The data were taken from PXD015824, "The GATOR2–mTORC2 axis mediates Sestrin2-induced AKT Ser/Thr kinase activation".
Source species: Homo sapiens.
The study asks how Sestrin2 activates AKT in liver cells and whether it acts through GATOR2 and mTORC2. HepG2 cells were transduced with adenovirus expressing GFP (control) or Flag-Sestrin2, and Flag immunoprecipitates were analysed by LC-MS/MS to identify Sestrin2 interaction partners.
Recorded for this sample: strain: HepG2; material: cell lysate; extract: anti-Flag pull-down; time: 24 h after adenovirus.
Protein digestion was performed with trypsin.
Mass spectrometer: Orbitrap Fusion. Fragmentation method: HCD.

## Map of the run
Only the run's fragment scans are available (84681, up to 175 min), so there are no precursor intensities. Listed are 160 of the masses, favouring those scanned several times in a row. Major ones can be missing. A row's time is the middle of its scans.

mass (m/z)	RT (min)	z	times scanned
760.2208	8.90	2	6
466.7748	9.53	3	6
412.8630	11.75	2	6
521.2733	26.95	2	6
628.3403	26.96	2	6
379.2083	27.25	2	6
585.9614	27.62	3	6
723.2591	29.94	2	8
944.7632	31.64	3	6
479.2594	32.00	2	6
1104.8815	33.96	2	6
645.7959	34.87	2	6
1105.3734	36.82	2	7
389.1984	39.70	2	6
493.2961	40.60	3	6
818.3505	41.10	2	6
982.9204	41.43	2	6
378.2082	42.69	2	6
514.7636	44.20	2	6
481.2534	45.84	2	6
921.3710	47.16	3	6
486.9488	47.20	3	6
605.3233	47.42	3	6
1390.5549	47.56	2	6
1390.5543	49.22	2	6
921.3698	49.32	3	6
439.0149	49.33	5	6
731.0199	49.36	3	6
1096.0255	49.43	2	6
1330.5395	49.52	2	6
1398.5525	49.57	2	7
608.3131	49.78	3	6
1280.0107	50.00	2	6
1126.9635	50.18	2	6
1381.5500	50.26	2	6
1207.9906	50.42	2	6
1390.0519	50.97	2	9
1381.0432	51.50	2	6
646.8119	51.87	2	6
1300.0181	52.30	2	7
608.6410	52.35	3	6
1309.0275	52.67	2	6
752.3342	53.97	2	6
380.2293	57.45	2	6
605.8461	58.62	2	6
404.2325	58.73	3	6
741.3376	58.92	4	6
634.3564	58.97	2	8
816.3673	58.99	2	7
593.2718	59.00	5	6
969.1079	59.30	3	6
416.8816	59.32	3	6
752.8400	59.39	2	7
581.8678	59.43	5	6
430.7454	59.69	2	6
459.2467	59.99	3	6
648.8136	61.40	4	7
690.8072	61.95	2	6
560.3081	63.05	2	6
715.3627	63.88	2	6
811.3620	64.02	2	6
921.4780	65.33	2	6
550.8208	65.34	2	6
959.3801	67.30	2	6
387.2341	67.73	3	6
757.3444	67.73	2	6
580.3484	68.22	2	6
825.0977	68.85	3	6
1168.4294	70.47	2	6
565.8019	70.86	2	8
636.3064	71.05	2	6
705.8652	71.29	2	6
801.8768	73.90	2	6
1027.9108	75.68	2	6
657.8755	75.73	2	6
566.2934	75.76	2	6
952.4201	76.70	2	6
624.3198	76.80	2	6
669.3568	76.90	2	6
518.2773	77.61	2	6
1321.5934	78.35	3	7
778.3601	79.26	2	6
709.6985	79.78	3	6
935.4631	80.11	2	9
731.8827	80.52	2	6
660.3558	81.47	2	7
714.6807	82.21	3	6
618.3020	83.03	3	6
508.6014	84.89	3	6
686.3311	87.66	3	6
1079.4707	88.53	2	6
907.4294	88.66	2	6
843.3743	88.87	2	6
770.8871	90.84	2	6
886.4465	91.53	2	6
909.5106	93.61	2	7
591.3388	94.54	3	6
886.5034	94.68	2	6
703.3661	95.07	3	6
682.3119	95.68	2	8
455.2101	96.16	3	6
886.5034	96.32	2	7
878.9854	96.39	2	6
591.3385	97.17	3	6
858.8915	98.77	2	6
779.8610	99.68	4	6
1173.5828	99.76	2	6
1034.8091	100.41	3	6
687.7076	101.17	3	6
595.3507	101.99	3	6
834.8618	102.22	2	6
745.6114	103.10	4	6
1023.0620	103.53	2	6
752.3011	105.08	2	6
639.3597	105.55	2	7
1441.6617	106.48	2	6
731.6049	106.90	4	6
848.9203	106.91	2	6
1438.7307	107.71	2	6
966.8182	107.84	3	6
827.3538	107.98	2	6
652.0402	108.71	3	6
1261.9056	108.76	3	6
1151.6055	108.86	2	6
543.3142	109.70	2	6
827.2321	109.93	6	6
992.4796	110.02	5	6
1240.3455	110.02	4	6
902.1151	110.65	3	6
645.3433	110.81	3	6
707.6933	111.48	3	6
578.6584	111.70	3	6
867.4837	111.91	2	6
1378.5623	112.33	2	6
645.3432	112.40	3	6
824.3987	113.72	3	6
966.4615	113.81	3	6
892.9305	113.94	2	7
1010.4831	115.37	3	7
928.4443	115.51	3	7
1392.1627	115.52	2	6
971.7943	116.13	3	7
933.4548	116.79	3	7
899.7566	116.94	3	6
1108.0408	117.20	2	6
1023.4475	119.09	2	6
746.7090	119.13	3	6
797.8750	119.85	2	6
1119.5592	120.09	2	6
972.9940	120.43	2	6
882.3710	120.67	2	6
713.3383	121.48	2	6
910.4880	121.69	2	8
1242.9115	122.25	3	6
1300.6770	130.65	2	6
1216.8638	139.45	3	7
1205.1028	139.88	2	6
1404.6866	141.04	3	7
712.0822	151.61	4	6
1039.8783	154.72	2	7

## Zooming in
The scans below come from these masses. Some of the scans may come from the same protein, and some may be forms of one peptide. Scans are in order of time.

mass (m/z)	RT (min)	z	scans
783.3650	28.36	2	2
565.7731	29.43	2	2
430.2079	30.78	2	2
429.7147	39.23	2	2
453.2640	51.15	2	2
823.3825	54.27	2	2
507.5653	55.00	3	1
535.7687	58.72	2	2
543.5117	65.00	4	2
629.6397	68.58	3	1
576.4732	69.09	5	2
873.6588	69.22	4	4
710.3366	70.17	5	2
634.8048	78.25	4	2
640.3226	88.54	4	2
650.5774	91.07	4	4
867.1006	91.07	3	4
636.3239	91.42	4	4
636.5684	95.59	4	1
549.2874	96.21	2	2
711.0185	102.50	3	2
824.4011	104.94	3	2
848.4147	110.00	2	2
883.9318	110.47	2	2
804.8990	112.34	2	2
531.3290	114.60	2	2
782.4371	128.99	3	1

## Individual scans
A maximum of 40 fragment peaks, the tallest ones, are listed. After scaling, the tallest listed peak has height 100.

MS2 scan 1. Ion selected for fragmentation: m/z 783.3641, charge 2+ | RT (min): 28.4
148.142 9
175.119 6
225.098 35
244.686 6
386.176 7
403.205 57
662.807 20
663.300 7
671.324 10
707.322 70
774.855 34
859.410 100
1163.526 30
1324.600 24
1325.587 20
Annotated peaks:
y1 175.119
b2 225.098
y3-NH3 386.176
y3 403.205
y11-NH3 2+ 662.807
y11 2+ 671.324
b6 707.322
precursor-NH3 2+ 774.855
y7 859.410
b10 1163.526
y11-NH3 1324.600
Possible sequences:
- SHPNRDPMIDNNR (confidence 85%)

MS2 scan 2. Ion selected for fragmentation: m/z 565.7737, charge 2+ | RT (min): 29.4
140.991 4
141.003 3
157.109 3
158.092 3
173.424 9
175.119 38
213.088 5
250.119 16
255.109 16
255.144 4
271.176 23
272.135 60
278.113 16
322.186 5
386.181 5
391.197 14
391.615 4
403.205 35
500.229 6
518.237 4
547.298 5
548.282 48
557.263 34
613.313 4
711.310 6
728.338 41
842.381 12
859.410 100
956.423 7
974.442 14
Compared with scan 1, this peptide measures about 435.18 Da lighter. Recurring here: scan 1's y1, y3 and y7. Moved by the same mass: that scan's b6 to 272.135 (b2 here), b10 to 728.338 (b6 here).
Annotated peaks:
y1-H2O 157.109
y1-NH3 158.092
y1 175.119
internal-DP 213.088
b2-NH3 255.109
b2 272.135
y3-NH3 386.181
y3 403.205
b4 500.229
y4 518.237
precursor-NH3 2+ 557.263
b5 613.313
b6-NH3 711.310
b6 728.338
b7 842.381
y7 859.410
b8 956.423
y8 974.442
Possible sequences:
- RDPMIDNNR (confidence 99%)

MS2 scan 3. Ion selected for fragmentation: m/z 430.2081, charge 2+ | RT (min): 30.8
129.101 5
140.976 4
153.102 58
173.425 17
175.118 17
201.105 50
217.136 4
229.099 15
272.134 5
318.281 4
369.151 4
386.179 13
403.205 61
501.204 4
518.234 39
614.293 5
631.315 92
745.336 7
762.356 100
Against scan 2, the neutral mass is about 271.13 Da lighter. The peaks in common include scan 2's y1, y3 and y4. Shifted by that mass: that scan's b4 to 229.099 (b2 here).
Annotated peaks:
y1 175.118
a2 201.105
b2 229.099
y2-NH3 272.134
y3-NH3 386.179
y3 403.205
y4-NH3 501.204
y4 518.234
y5-NH3 614.293
y5 631.315
y6-NH3 745.336
y6 762.356
Possible sequences:
- PMIDNNR (confidence 99%)

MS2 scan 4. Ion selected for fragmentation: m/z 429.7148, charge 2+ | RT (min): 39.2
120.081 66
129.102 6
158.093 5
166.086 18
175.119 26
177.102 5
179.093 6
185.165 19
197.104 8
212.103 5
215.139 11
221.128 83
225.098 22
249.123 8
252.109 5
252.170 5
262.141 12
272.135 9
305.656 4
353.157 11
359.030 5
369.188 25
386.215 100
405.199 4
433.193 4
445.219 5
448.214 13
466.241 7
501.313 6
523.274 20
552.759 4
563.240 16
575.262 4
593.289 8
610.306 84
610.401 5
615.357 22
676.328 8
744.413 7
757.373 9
Annotated peaks:
imm(F) 120.081
y1-NH3 158.093
y1 175.119
internal-SH-CO 197.104
internal-PN 212.103
a2 221.128
internal-SH 225.098
b2 249.123
y4 2+ 262.141
y2-NH3 272.135
y5 2+ 305.656
y3-NH3 369.188
y3 386.215
y4 523.274
y5 610.306
y6 757.373
Possible sequences:
- TFSHPNR (confidence 99%)

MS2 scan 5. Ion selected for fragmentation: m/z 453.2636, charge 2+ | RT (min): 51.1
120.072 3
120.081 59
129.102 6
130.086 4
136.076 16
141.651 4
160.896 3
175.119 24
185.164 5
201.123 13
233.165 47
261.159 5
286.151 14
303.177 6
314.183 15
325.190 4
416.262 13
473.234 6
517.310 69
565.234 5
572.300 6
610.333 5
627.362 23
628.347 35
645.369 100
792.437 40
Annotated peaks:
imm(F) 120.081
y1 175.119
a2 233.165
b2 261.159
y2-NH3 286.151
y2 303.177
y5-H2O 2+ 314.183
y3 416.262
y4 517.310
y5-H2O 627.362
y5-NH3 628.347
y5 645.369
y6 792.437
Possible sequences:
- LFQTIQR (confidence 99%)

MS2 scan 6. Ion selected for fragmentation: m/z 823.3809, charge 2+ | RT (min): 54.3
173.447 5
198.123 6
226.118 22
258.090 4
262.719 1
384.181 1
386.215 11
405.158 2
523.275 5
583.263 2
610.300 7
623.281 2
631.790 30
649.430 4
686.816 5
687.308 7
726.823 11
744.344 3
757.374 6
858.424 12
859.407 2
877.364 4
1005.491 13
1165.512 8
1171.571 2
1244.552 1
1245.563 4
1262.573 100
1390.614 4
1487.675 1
Against scan 4, this peptide measures about 787.33 Da heavier. Recurring here: scan 4's y3, y4, y5 and y6.
Annotated peaks:
internal-PQ-CO 198.123
internal-PQ 226.118
internal-PC(cam) 258.090
b4 384.181
y3 386.215
internal-PC(cam)F 405.158
y4 523.275
y9 2+ 583.263
y5 610.300
y10-NH3 2+ 623.281
y10 2+ 631.790
y11-H2O 2+ 686.816
y11-NH3 2+ 687.308
y12 2+ 744.344
y6 757.374
y7 858.424
y8 1005.491
y9 1165.512
y10-H2O 1244.552
y10-NH3 1245.563
y10 1262.573
y11 1390.614
y12 1487.675
Possible sequences:
- SAPQPC(cam)FTFSHPNR (confidence 99%)

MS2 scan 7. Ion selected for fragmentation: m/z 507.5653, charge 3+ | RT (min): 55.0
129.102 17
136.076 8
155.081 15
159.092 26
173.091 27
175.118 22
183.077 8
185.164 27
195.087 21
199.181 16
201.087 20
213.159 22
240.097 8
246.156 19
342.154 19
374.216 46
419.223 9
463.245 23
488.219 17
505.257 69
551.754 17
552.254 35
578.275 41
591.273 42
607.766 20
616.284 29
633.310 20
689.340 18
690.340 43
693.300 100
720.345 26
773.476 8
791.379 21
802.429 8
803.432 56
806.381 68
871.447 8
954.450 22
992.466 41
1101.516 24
Annotated peaks:
imm(W) 159.092
a2 173.091
y1 175.118
b2-H2O 183.077
b2 201.087
y3 463.245
y7-NH3 2+ 488.219
y8-H2O 2+ 551.754
y8-NH3 2+ 552.254
y4 578.275
y9-H2O 2+ 616.284
y5 693.300
y6 806.381
y7 992.466
Possible sequences:
- EAAEQWLDDC(cam)KR (confidence 99%)
Looks chimeric with: IIGHFYASQMAQR (3+, m/z 507.93): y3 374.216, y4 505.257, y5 633.310, y6 720.345, y7 791.379, b7 802.429, y8 954.450, y9 1101.516

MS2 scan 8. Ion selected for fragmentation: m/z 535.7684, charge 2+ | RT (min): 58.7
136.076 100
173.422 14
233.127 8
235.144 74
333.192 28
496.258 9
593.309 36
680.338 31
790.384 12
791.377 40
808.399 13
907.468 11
Annotated peaks:
imm(Y) 136.076
a2 235.144
y2 333.192
y3 496.258
y4 593.309
y5 680.338
y6-H2O 790.384
y6-NH3 791.377
y6 808.399
y7 907.468
Possible sequences:
- YVQSPYWK (confidence 99%)

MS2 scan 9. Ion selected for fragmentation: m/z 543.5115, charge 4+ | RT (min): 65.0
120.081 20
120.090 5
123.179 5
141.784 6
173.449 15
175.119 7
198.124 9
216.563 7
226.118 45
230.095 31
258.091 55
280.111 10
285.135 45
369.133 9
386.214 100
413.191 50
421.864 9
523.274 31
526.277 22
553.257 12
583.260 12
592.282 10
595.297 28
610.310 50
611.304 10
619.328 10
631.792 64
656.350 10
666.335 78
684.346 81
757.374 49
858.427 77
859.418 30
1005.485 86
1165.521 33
Compared with scan 6, this peptide measures about 525.27 Da heavier. Shared peaks include that scan's y4, y5, y6, y7, y8, y9, y9 2+ and y10 2+.
Annotated peaks:
imm(F) 120.081
y1 175.119
internal-PQ-CO 198.124
internal-PQ 226.118
internal-PC(cam)-CO 230.095
internal-PC(cam) 258.091
b2 285.135
y3 386.214
b3 413.191
y4 523.274
b4 526.277
y9 2+ 583.260
b5-H2O 595.297
y5 610.310
y10 2+ 631.792
a6 656.350
b6-H2O 666.335
b6 684.346
y6 757.374
y7 858.427
y8 1005.485
y9 1165.521
Possible sequences:
- FHQLSAPQPC(cam)FTFSHPNR (confidence 99%)

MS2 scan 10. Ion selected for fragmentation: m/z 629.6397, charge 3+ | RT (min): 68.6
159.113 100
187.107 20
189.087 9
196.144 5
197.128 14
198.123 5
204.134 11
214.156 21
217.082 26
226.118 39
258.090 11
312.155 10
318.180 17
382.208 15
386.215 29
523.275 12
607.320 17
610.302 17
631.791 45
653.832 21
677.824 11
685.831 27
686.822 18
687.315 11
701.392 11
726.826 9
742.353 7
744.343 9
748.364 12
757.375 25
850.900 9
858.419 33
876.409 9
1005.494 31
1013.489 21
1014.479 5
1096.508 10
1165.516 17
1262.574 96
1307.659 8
Compared with scan 6, this peptide measures about 241.15 Da heavier. Shared peaks include scan 6's y5, y6, y7, y8, y9, y10, y10 2+ and y12 2+.
Annotated peaks:
internal-PQ-CO 198.123
a2 214.156
internal-PQ 226.118
internal-PC(cam) 258.090
b3-NH3 312.155
b4-H2O 382.208
y3 386.215
y4 523.275
b6-H2O 607.320
y5 610.302
y10 2+ 631.791
y11-H2O 2+ 686.822
y11-NH3 2+ 687.315
b13-H2O 2+ 742.353
y12 2+ 744.343
y6 757.375
y7 858.419
y8 1005.494
y9 1165.516
y10 1262.574
Possible sequences:
- QLSAPQPC(cam)FTFSHPNR (confidence 99%)

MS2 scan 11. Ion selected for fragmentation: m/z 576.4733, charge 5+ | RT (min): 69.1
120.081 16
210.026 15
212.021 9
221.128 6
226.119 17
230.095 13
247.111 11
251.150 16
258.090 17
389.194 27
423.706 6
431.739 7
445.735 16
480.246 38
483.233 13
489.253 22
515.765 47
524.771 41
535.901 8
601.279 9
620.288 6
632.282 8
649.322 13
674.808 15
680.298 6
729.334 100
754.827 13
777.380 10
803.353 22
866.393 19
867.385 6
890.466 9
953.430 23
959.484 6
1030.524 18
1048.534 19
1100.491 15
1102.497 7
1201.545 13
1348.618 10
Annotated peaks:
imm(F) 120.081
internal-PQ 226.119
internal-PC(cam)-CO 230.095
y2 247.111
b2 251.150
internal-PC(cam) 258.090
b6 2+ 389.194
b7 2+ 445.735
b8-H2O 2+ 480.246
internal-PNRD 483.233
b8 2+ 489.253
b9-H2O 2+ 515.765
b9 2+ 524.771
y13 3+ 535.901
y10 2+ 601.279
y5 632.282
b5 649.322
y11 2+ 674.808
y6 729.334
y12 2+ 754.827
b6 777.380
y13 2+ 803.353
y7 866.393
y14 2+ 867.385
b7 890.466
y8 953.430
b8-H2O 959.484
b9-H2O 1030.524
b9 1048.534
y9 1100.491
y10 1201.545
y11 1348.618
Possible sequences:
- LHNFHQLSAPQPC(cam)FTFSHPNRDPM (confidence 99%)

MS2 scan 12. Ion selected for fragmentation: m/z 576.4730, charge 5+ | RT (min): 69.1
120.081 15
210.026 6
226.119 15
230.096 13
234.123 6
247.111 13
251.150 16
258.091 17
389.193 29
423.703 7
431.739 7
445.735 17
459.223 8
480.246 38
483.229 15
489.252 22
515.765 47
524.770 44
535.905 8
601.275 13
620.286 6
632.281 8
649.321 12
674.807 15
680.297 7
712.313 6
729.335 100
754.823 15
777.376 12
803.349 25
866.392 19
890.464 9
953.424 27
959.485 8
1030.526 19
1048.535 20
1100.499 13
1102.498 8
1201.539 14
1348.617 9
The same precursor as scan 11 and at about the same time. Recurring here: scan 11's y9, y10, y10 2+, y11, y11 2+, y12 2+, y13 2+ and y13 3+.
Annotated peaks:
imm(F) 120.081
internal-PQ 226.119
internal-PC(cam)-CO 230.096
y2 247.111
b2 251.150
internal-PC(cam) 258.091
b6 2+ 389.193
b7 2+ 445.735
b8-H2O 2+ 480.246
internal-PNRD 483.229
b8 2+ 489.252
b9-H2O 2+ 515.765
b9 2+ 524.770
y13 3+ 535.905
y10 2+ 601.275
y5 632.281
b5 649.321
y11 2+ 674.807
y6-NH3 712.313
y6 729.335
y12 2+ 754.823
b6 777.376
y13 2+ 803.349
y7 866.392
b7 890.464
y8 953.424
b8-H2O 959.485
b9-H2O 1030.526
b9 1048.535
y9 1100.499
y10 1201.539
y11 1348.617
Possible sequences:
- LHNFHQLSAPQPC(cam)FTFSHPNRDPM (confidence 99%)

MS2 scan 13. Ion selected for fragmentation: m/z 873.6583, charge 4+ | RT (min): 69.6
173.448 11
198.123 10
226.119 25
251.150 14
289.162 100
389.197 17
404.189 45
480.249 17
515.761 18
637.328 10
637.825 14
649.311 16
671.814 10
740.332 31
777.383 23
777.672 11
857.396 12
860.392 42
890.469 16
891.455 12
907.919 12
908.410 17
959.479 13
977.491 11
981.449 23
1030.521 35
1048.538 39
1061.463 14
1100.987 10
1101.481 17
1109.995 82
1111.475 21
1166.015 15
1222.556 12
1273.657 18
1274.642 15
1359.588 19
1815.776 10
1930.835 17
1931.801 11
Relative to scan 11, this peptide measures about 613.27 Da heavier. Recurring here: scan 11's b2, b5, b6, b6 2+, b7 and b9. Moved by the same mass, divided by the ion's charge: scan 11's y2 to 860.392 (y7 here), y10 2+ to 907.919 (y15 2+ here), y11 2+ to 981.449 (y16 2+ here), y12 2+ to 1061.463 (y17 2+ here), y13 2+ to 1109.995 (y18 2+ here).
Annotated peaks:
internal-PQ-CO 198.123
internal-PQ 226.119
b2 251.150
y2 289.162
b6 2+ 389.197
y3 404.189
b8-H2O 2+ 480.249
b9-H2O 2+ 515.761
b11 2+ 637.328
b11 2+ 13C 637.825
b5 649.311
y11 2+ 671.814
y12 2+ 740.332
b6 777.383
y14 2+ 857.396
y7 860.392
b7 890.469
y15 2+ 907.919
b8-H2O 959.479
b8 977.491
y16 2+ 981.449
b9-H2O 1030.521
b9 1048.538
y17 2+ 1061.463
y18-H2O 2+ 1100.987
y18-NH3 2+ 1101.481
y18 2+ 1109.995
y20 2+ 1222.556
b11 1273.657
Possible sequences:
- LHNFHQLSAPQPC(cam)FTFSHPNRDPMIDN(deam)NR (confidence 98%)

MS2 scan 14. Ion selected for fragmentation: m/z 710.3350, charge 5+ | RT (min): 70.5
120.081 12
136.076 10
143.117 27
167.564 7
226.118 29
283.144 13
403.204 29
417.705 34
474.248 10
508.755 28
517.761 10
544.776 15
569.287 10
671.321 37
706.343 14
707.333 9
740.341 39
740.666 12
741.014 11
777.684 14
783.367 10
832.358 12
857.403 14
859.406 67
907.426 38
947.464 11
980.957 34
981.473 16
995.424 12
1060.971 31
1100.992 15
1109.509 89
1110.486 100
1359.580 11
Annotated peaks:
imm(F) 120.081
a1 143.117
internal-PQ 226.118
y3 403.204
b6 2+ 417.705
b7 2+ 474.248
b8-H2O 2+ 508.755
b8 2+ 517.761
b9-NH3 2+ 544.776
b4 569.287
y11 2+ 671.321
b5 706.343
y13 2+ 783.367
y7 859.406
y15 2+ 907.426
y16 2+ 980.957
y17 2+ 1060.971
y18-NH3 2+ 1100.992
y18 2+ 1109.509
Possible sequences:
- (cam)-LHNFHQLSAPQPC(cam)FTFSHPNRDPMIDNNR (confidence 35%)

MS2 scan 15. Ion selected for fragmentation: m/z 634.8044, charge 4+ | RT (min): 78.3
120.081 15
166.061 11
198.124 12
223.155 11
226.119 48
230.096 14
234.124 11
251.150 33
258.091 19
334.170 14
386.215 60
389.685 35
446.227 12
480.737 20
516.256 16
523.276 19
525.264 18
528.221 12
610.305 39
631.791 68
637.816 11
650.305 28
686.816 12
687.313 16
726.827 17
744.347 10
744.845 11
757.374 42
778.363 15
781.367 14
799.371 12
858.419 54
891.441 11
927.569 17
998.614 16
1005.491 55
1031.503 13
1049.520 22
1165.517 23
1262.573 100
Relative to scan 9, the neutral mass is about 365.17 Da heavier. Shared peaks include that scan's y3, y4, y5, y6, y7, y8, y9 and y10 2+. Moved by the same mass: that scan's b2 to 650.305 (b5 here), b3 to 778.363 (b6 here), b4 to 891.441 (b7 here), b6 to 1049.520 (b9 here).
Annotated peaks:
imm(F) 120.081
internal-PQ-CO 198.124
a2 223.155
internal-PQ 226.119
internal-PC(cam)-CO 230.096
b2 251.150
internal-PC(cam) 258.091
y3 386.215
b6 2+ 389.685
b7 2+ 446.227
b8-H2O 2+ 480.737
b9-H2O 2+ 516.256
y4 523.276
b9 2+ 525.264
internal-N(deam)FHQ 528.221
y5 610.305
y10 2+ 631.791
b11 2+ 637.816
b5 650.305
y11-H2O 2+ 686.816
y11-NH3 2+ 687.313
y12 2+ 744.347
y12 2+ 13C 744.845
y6 757.374
b6 778.363
y7 858.419
b7 891.441
y8 1005.491
b9-H2O 1031.503
b9 1049.520
y9 1165.517
y10 1262.573
Possible sequences:
- LHN(deam)FHQLSAPQPC(cam)FTFSHPNR (confidence 95%)

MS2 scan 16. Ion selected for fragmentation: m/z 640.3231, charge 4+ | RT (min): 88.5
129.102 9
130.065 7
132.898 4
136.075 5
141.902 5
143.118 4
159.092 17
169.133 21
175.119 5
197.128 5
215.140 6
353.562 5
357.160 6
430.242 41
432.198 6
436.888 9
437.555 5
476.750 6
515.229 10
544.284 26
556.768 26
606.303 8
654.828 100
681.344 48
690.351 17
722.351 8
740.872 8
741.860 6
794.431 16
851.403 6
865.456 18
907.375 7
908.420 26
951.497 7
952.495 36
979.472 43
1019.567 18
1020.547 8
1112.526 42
Annotated peaks:
imm(Y) 136.075
imm(W) 159.092
internal-PV-CO 169.133
y1 175.119
internal-PV 197.128
internal-PVC(cam) 357.160
b3 430.242
y12 3+ 436.888
y9 2+ 476.750
internal-PVC(cam)SA 515.229
y5 544.284
y10 2+ 556.768
y11 2+ 606.303
y12 2+ 654.828
y6 681.344
y13 2+ 690.351
b5 722.351
y14 2+ 740.872
y7 794.431
y8 865.456
b6 908.420
y9 952.495
b7 979.472
y10 1112.526
Possible sequences:
- KVW(ox)YEWAVTAPVC(cam)SAIHNPTGR (confidence 65%)
- KVWYEW(ox)AVTAPVC(cam)SAIHNPTGR (confidence 5%)
Same sequence; the site is what is uncertain.

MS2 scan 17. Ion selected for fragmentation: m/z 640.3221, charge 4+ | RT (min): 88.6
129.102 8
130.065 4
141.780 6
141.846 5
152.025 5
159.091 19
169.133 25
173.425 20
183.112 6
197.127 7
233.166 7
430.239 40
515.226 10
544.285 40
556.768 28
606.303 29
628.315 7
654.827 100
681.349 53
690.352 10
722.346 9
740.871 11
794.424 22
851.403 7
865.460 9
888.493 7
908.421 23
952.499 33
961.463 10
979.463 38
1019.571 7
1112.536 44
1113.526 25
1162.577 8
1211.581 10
Annotated peaks:
imm(W) 159.091
internal-PV-CO 169.133
internal-PV 197.127
b3 430.239
internal-PVC(cam)SA 515.226
y5 544.285
y10 2+ 556.768
y11 2+ 606.303
internal-PVC(cam)SAI 628.315
y12 2+ 654.827
y6 681.349
y13 2+ 690.352
b5 722.346
y14 2+ 740.871
y7 794.424
y8 865.460
b6 908.421
y9 952.499
b7-H2O 961.463
b7 979.463
y10 1112.536
b19 2+ 1113.526
b9-NH3 1162.577
y11 1211.581
Possible sequences:
- KVW(ox)YEWAVTAPVC(cam)SAIHNPTGR (confidence 60%)
- KVWYEW(ox)AVTAPVC(cam)SAIHNPTGR (confidence 10%)
Same sequence; the site is what is uncertain.

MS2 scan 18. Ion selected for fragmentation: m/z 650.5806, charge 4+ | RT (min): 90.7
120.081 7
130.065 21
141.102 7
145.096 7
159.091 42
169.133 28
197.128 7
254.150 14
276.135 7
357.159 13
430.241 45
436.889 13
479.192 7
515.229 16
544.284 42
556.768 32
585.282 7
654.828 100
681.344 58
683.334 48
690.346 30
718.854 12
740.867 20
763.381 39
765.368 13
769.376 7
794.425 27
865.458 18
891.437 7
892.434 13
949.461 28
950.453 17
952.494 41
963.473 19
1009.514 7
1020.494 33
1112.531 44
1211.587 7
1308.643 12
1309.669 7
Annotated peaks:
imm(W) 159.091
internal-PV-CO 169.133
internal-PV 197.128
internal-PVC(cam) 357.159
y4 430.241
y12 3+ 436.889
internal-WYE 479.192
internal-PVC(cam)SA 515.229
y5 544.284
y10 2+ 556.768
y12 2+ 654.828
y6 681.344
y13 2+ 690.346
y14 2+ 740.867
b5 763.381
y7 794.425
y8 865.458
b6 949.461
y9 952.494
b7 1020.494
y10 1112.531
y11 1211.587
y12 1308.643
Possible sequences:
- (cam)-KVWYEWAVTAPVC(cam)SAIHNPTGR (confidence 40%)
- K(cam)VWYEWAVTAPVC(cam)SAIHNPTGR (confidence 25%)
- KVWYE(cam)WAVTAPVC(cam)SAIHNPTGR (confidence 10%)
Same sequence; the site is what is uncertain.

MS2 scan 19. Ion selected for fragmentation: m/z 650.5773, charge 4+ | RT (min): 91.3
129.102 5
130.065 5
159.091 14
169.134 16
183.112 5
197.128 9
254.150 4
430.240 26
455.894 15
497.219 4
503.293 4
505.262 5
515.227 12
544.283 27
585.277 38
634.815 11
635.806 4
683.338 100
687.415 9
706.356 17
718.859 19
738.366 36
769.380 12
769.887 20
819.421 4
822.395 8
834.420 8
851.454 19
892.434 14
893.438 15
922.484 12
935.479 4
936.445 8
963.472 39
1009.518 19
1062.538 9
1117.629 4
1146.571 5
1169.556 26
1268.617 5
Annotated peaks:
imm(W) 159.091
internal-PV-CO 169.134
internal-PV 197.128
y4 430.240
y12 3+ 455.894
y9 2+ 505.262
internal-PVC(cam)SA 515.227
y5 544.283
y10 2+ 585.277
y11 2+ 634.815
y12 2+ 683.338
b5 706.356
y13 2+ 718.859
y6 738.366
y14 2+ 769.380
y14 2+ 13C 769.887
y7-NH3 834.420
y7 851.454
b6 892.434
b6 13C 893.438
y8 922.484
a7 935.479
b7 963.472
y9 1009.518
b8 1062.538
b9-NH3 1146.571
y10 1169.556
y11 1268.617
Possible sequences:
- KVWYEWAVTAPVC(cam)SAIH(cam)NPTGR (confidence 90%)

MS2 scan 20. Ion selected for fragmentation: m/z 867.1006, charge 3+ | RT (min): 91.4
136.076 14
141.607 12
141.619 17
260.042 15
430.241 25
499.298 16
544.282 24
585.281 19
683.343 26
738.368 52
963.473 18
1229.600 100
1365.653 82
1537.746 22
Annotated peaks:
imm(Y) 136.076
y4 430.241
y5 544.282
y10 2+ 585.281
y12 2+ 683.343
y6 738.368
b7 963.473
y12 1365.653
y14 1537.746
Possible sequences:
- KVWYEWAVTAPVC(cam)SAIH(cam)NPTGR (confidence 40%)

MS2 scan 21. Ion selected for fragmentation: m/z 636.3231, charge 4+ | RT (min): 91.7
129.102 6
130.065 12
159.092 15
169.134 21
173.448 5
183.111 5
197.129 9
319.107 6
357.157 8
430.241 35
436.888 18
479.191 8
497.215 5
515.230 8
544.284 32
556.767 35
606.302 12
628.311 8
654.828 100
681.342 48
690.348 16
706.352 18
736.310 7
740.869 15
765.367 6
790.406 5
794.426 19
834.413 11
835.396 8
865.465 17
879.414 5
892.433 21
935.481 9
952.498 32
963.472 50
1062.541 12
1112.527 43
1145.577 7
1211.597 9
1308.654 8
Relative to scan 19, the neutral mass is about 57.02 Da lighter. The peaks in common include that scan's b5, b6, b7, b8, y4 and y5. Shifted by that mass: that scan's y6 to 681.342, y7 to 794.426, y8 to 865.465, y9 to 952.498, y10 to 1112.527.
Annotated peaks:
imm(W) 159.092
internal-PV-CO 169.134
internal-PV 197.129
internal-C(cam)SA 319.107
internal-PVC(cam) 357.157
y4 430.241
y12 3+ 436.888
internal-WYE 479.191
internal-PVC(cam)SA 515.230
y5 544.284
y10 2+ 556.767
y11 2+ 606.302
internal-PVC(cam)SAI 628.311
y12 2+ 654.828
y6 681.342
y13 2+ 690.348
b5 706.352
y14 2+ 740.869
y15 2+ 790.406
y7 794.426
y8 865.465
b6 892.433
a7 935.481
y9 952.498
b7 963.472
b8 1062.541
y10 1112.527
b9-H2O 1145.577
y11 1211.597
y12 1308.654
Possible sequences:
- KVWYEWAVTAPVC(cam)SAIHNPTGR (confidence 99%)

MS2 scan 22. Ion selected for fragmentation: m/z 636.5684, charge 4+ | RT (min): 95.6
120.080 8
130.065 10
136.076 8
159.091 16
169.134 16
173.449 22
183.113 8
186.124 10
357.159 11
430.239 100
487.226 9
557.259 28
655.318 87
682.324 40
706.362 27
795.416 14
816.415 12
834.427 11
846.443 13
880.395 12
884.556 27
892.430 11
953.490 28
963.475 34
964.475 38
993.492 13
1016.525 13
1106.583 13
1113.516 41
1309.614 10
Compared with scan 21, the neutral mass is about 0.98 Da heavier. Recurring here: scan 21's b5, b6, b7 and y4. Moved by the same mass, divided by the ion's charge: that scan's y6 to 682.324, y7 to 795.416, y9 to 953.490, y10 to 1113.516, y10 2+ to 557.259.
Annotated peaks:
imm(Y) 136.076
imm(W) 159.091
internal-PVC(cam) 357.159
y4 430.239
y10 2+ 557.259
y12 2+ 655.318
y6 682.324
b5 706.362
y7 795.416
b6 892.430
y9 953.490
b7 963.475
b7 13C 964.475
y10 1113.516
y12 1309.614
Possible sequences:
- KVWYEWAVTAPVC(cam)SAIHN(deam)PTGR (confidence 90%)

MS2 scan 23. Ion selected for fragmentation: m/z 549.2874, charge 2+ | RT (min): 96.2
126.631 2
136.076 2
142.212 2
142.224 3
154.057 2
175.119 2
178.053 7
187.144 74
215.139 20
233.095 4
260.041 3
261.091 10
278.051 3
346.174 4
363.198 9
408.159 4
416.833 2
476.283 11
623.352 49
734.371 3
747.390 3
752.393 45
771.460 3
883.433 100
Annotated peaks:
y1 175.119
a2 187.144
b2 215.139
internal-ME-CO 233.095
internal-ME 261.091
y3 363.198
internal-MEF 408.159
y4 476.283
y5 623.352
y6 752.393
y7 883.433
Possible sequences:
- TLMEFITSR (confidence 99%)

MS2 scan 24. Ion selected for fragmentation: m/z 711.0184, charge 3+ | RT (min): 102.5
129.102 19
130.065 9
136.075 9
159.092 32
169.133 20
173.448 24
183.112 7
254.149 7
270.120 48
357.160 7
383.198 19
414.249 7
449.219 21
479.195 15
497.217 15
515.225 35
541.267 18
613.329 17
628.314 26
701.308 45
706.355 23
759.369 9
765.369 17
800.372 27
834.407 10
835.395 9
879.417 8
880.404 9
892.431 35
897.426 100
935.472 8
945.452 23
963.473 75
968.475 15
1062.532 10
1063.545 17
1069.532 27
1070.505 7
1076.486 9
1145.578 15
Relative to scan 21, this peptide measures about 411.23 Da lighter. Shared peaks include that scan's b5, b6, b7 and b8. Shifted by that mass: scan 21's y6 to 270.120 (y2 here), y7 to 383.198 (y3 here), y9 to 541.267 (y5 here), y10 to 701.308 (y6 here), y11 to 800.372 (y7 here).
Annotated peaks:
imm(Y) 136.075
imm(W) 159.092
y2 270.120
internal-PVC(cam) 357.160
y3 383.198
b3 414.249
y8 2+ 449.219
internal-WYE 479.195
internal-PVC(cam)SA 515.225
y5 541.267
internal-PVC(cam)SAI 628.314
y6 701.308
b5 706.355
y7 800.372
y8-H2O 879.417
y8-NH3 880.404
b6 892.431
y8 897.426
a7 935.472
b7-H2O 945.452
b7 963.473
y9 968.475
b8 1062.532
b9-H2O 1145.578
Possible sequences:
- KVWYEWAVTAPVC(cam)SAIHN (confidence 99%)

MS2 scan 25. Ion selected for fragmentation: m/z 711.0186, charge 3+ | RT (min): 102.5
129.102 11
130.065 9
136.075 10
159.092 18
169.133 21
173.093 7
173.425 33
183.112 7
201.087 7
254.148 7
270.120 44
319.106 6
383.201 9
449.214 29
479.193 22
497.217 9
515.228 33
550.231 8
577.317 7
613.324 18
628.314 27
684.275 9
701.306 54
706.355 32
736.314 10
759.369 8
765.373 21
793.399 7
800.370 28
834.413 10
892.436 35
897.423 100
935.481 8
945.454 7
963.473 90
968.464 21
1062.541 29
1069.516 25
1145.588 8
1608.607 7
Same precursor as scan 24 and at about the same time. Shared peaks include scan 24's b8, y2, y3, y6, y7, y8, y8 2+ and y9.
Annotated peaks:
imm(Y) 136.075
imm(W) 159.092
internal-TA 173.093
y2 270.120
internal-C(cam)SA 319.106
y3 383.201
y8 2+ 449.214
internal-WYE 479.193
internal-PVC(cam)SA 515.228
internal-YEWA 550.231
b4 577.317
internal-PVC(cam)SAI 628.314
y6-NH3 684.275
y6 701.306
b5 706.355
y7 800.370
b6 892.436
y8 897.423
a7 935.481
b7-H2O 945.454
b7 963.473
y9 968.464
b8 1062.541
y10 1069.516
b9-H2O 1145.588
Possible sequences:
- KVWYEWAVTAPVC(cam)SAIHN (confidence 99%)

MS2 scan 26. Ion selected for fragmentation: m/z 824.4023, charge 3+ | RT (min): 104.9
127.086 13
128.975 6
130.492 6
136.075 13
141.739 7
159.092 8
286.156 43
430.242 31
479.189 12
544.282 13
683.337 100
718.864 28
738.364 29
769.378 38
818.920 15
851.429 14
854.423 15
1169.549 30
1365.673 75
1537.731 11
Against scan 19, the neutral mass is about 128.10 Da lighter. Shared peaks include that scan's y4, y5, y6, y10, y12 2+, y13 2+ and y14 2+.
Annotated peaks:
imm(Y) 136.075
imm(W) 159.092
b2 286.156
y4 430.242
internal-WYE 479.189
y5 544.282
y12 2+ 683.337
y13 2+ 718.864
y6 738.364
y14 2+ 769.378
y15 2+ 818.920
y16 2+ 854.423
y10 1169.549
y12 1365.673
y14 1537.731
Possible sequences:
- VWYEWAVTAPVC(cam)SAIH(cam)NPTGR (confidence 90%)

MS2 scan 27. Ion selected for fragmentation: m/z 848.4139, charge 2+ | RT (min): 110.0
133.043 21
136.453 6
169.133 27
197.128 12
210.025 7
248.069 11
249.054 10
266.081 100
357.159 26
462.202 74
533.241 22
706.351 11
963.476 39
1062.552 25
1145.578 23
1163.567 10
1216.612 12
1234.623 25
Against scan 24, this peptide measures about 435.22 Da lighter. Shared peaks include scan 24's b5, b7 and b8. Moved by the same mass: that scan's y6 to 266.081 (y2 here), y8 to 462.202 (y4 here), y9 to 533.241 (y5 here).
Annotated peaks:
imm(C(cam)) 133.043
internal-PV-CO 169.133
internal-PV 197.128
y2-H2O 248.069
y2 266.081
internal-PVC(cam) 357.159
y4 462.202
y5 533.241
b5 706.351
b7 963.476
b8 1062.552
b9-H2O 1145.578
b9 1163.567
b10-H2O 1216.612
b10 1234.623
Possible sequences:
- KVWYEWAVTAPVC(cam)S (confidence 90%)

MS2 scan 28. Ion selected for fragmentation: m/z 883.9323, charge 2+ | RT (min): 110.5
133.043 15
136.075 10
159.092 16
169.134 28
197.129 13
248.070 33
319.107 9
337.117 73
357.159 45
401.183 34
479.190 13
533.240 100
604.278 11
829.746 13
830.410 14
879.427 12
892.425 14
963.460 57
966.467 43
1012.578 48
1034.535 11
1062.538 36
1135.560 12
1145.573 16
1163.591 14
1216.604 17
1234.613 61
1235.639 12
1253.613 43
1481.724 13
Against scan 27, the neutral mass is about 71.04 Da heavier. The peaks in common include scan 27's b7, b8, b9 and b10. Shifted by that mass: scan 27's y2 to 337.117 (y3 here), y4 to 533.240 (y5 here), y5 to 604.278 (y6 here).
Annotated peaks:
imm(C(cam)) 133.043
imm(Y) 136.075
imm(W) 159.092
internal-PV-CO 169.134
internal-PV 197.129
internal-C(cam)S 248.070
y3-H2O 319.107
y3 337.117
internal-PVC(cam) 357.159
internal-WYE 479.190
y5 533.240
y6 604.278
b14-H2O 2+ 830.410
b6 892.425
b7 963.460
b8 1062.538
b9-H2O 1145.573
b9 1163.591
b10-H2O 1216.604
b10 1234.613
Possible sequences:
- KVWYEWAVTAPVC(cam)SA (confidence 90%)

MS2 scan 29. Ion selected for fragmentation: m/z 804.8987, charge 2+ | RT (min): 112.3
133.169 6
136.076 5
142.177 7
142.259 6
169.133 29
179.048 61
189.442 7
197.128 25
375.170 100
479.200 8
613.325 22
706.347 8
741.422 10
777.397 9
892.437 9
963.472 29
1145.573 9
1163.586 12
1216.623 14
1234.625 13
Against scan 27, this peptide measures about 87.03 Da lighter. Shared peaks include that scan's b7, b9 and b10. Shifted by that mass: that scan's y2 to 179.048 (y1 here), y4 to 375.170 (y3 here).
Annotated peaks:
imm(Y) 136.076
internal-PV-CO 169.133
y1 179.048
internal-PV 197.128
y3 375.170
b6 892.437
b7 963.472
b9-H2O 1145.573
b9 1163.586
b10-H2O 1216.623
b10 1234.625
Possible sequences:
- KVWYEWAVTAPVC(cam) (confidence 99%)

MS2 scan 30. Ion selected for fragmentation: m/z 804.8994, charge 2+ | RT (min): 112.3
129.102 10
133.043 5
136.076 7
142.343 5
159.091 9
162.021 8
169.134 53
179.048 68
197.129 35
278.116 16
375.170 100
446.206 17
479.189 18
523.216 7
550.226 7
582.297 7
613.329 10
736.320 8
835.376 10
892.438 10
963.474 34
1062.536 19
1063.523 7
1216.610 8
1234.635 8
The same precursor as scan 29 and at about the same time. Recurring here: that scan's b6, b7, b10, y1 and y3.
Annotated peaks:
imm(C(cam)) 133.043
imm(Y) 136.076
imm(W) 159.091
internal-PV-CO 169.134
y1 179.048
internal-PV 197.129
y2 278.116
y3 375.170
y4 446.206
internal-WYE 479.189
internal-YEWA 550.226
b9 2+ 582.297
b6 892.438
b7 963.474
b8 1062.536
b10-H2O 1216.610
b10 1234.635
Possible sequences:
- KVWYEWAVTAPVC(cam) (confidence 99%)

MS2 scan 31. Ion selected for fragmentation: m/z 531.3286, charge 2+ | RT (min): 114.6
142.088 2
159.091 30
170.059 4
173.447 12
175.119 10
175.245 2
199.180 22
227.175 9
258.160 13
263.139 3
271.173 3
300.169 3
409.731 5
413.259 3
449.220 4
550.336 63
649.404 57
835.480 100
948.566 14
Annotated peaks:
imm(W) 159.091
y1 175.119
a2 199.180
b2 227.175
internal-VY 263.139
y2-NH3 271.173
internal-LW 300.169
y6-NH3 2+ 409.731
b3 413.259
internal-WVY 449.220
y4 550.336
y5 649.404
y6 835.480
y7 948.566
Possible sequences:
- LLWVYVIR (confidence 99%)

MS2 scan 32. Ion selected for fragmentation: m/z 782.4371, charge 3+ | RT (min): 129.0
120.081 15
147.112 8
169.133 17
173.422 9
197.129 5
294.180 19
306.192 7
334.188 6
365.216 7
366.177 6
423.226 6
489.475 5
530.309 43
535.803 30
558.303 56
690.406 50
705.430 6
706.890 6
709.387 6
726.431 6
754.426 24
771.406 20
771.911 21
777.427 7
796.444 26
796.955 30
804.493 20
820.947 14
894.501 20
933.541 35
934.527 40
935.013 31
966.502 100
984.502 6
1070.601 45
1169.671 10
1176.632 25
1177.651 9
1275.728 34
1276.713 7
Annotated peaks:
imm(F) 120.081
y1 147.112
a2 197.129
y2 294.180
internal-PVH 334.188
y3 365.216
internal-VHE 366.177
internal-PDPL 423.226
a5 530.309
y9 2+ 535.803
b5 558.303
y12 2+ 690.406
y6 705.430
b13 2+ 706.890
a7 726.431
b7 754.426
b14 2+ 771.406
b14 2+ 13C 771.911
y14 2+ 796.444
y7 804.493
b15 2+ 820.947
y16 2+ 894.501
y8 933.541
b9 966.502
y9 1070.601
y10 1169.671
b11 1176.632
b12 1275.728
Possible sequences:
- (pyro)-QIPVHPVPDPLVHEVLNLAFK (confidence 99%)

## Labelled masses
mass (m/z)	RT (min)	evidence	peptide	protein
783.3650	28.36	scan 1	SHPNRDPMIDNNR	PRMT5
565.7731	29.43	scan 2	RDPMIDNNR	PRMT5
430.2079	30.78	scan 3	PMIDNNR	PRMT5
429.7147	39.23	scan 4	TFSHPNR	PRMT5
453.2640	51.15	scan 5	LFQTIQR	FRYL
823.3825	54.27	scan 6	SAPQPC(cam)FTFSHPNR	PRMT5
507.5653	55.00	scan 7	EAAEQWLDDC(cam)KR	FRYL
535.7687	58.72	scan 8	YVQSPYWK	FRYL
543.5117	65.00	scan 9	FHQLSAPQPC(cam)FTFSHPNR	PRMT5
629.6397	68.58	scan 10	QLSAPQPC(cam)FTFSHPNR	PRMT5
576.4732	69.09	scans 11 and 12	LHNFHQLSAPQPC(cam)FTFSHPNRDPM	PRMT5
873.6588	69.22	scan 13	LHNFHQLSAPQPC(cam)FTFSHPNRDPMIDN(deam)NR	PRMT5
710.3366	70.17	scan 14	(cam)-LHNFHQLSAPQPC(cam)FTFSHPNRDPMIDNNR (only a guess)	PRMT5, if the peptide is right
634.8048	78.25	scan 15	LHN(deam)FHQLSAPQPC(cam)FTFSHPNR	PRMT5
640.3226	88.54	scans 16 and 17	KVW(ox)YEWAVTAPVC(cam)SAIHNPTGR (uncertain)	PRMT5, if the peptide is right
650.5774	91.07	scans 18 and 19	KVWYEWAVTAPVC(cam)SAIH(cam)NPTGR	PRMT5
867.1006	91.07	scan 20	KVWYEWAVTAPVC(cam)SAIH(cam)NPTGR (only a guess)	PRMT5, if the peptide is right
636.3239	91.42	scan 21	KVWYEWAVTAPVC(cam)SAIHNPTGR	PRMT5
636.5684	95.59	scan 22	KVWYEWAVTAPVC(cam)SAIHN(deam)PTGR	PRMT5
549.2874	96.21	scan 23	TLMEFITSR	FRYL
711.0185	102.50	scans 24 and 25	KVWYEWAVTAPVC(cam)SAIHN	PRMT5
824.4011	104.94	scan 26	VWYEWAVTAPVC(cam)SAIH(cam)NPTGR	PRMT5
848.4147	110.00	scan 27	KVWYEWAVTAPVC(cam)S	PRMT5
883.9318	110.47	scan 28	KVWYEWAVTAPVC(cam)SA	PRMT5
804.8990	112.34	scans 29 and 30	KVWYEWAVTAPVC(cam)	PRMT5
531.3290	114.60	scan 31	LLWVYVIR	FRYL
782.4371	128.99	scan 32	(pyro)-QIPVHPVPDPLVHEVLNLAFK	FRYL

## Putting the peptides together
- Scans 1, 2, 3, 4, 6, 9, 10, 11, 12, 13, 15, 19, 21, 22, 24, 25, 26, 27, 28, 29 and 30: 16 peptides of Protein arginine N-methyltransferase 5 (PRMT5, O14744). These scans cover residues 506-534 and 610-631 of its 637 residues. Scans 14, 16, 17, 18 and 20 may belong here too.
- Scans 5, 7, 8, 23, 31 and 32: 6 peptides of Protein furry homolog-like (FRYL, O94915). These scans cover residues 137-157, 362-369, 1752-1760, 2233-2240, 2713-2719 and 2794-2805 of its 3013 residues.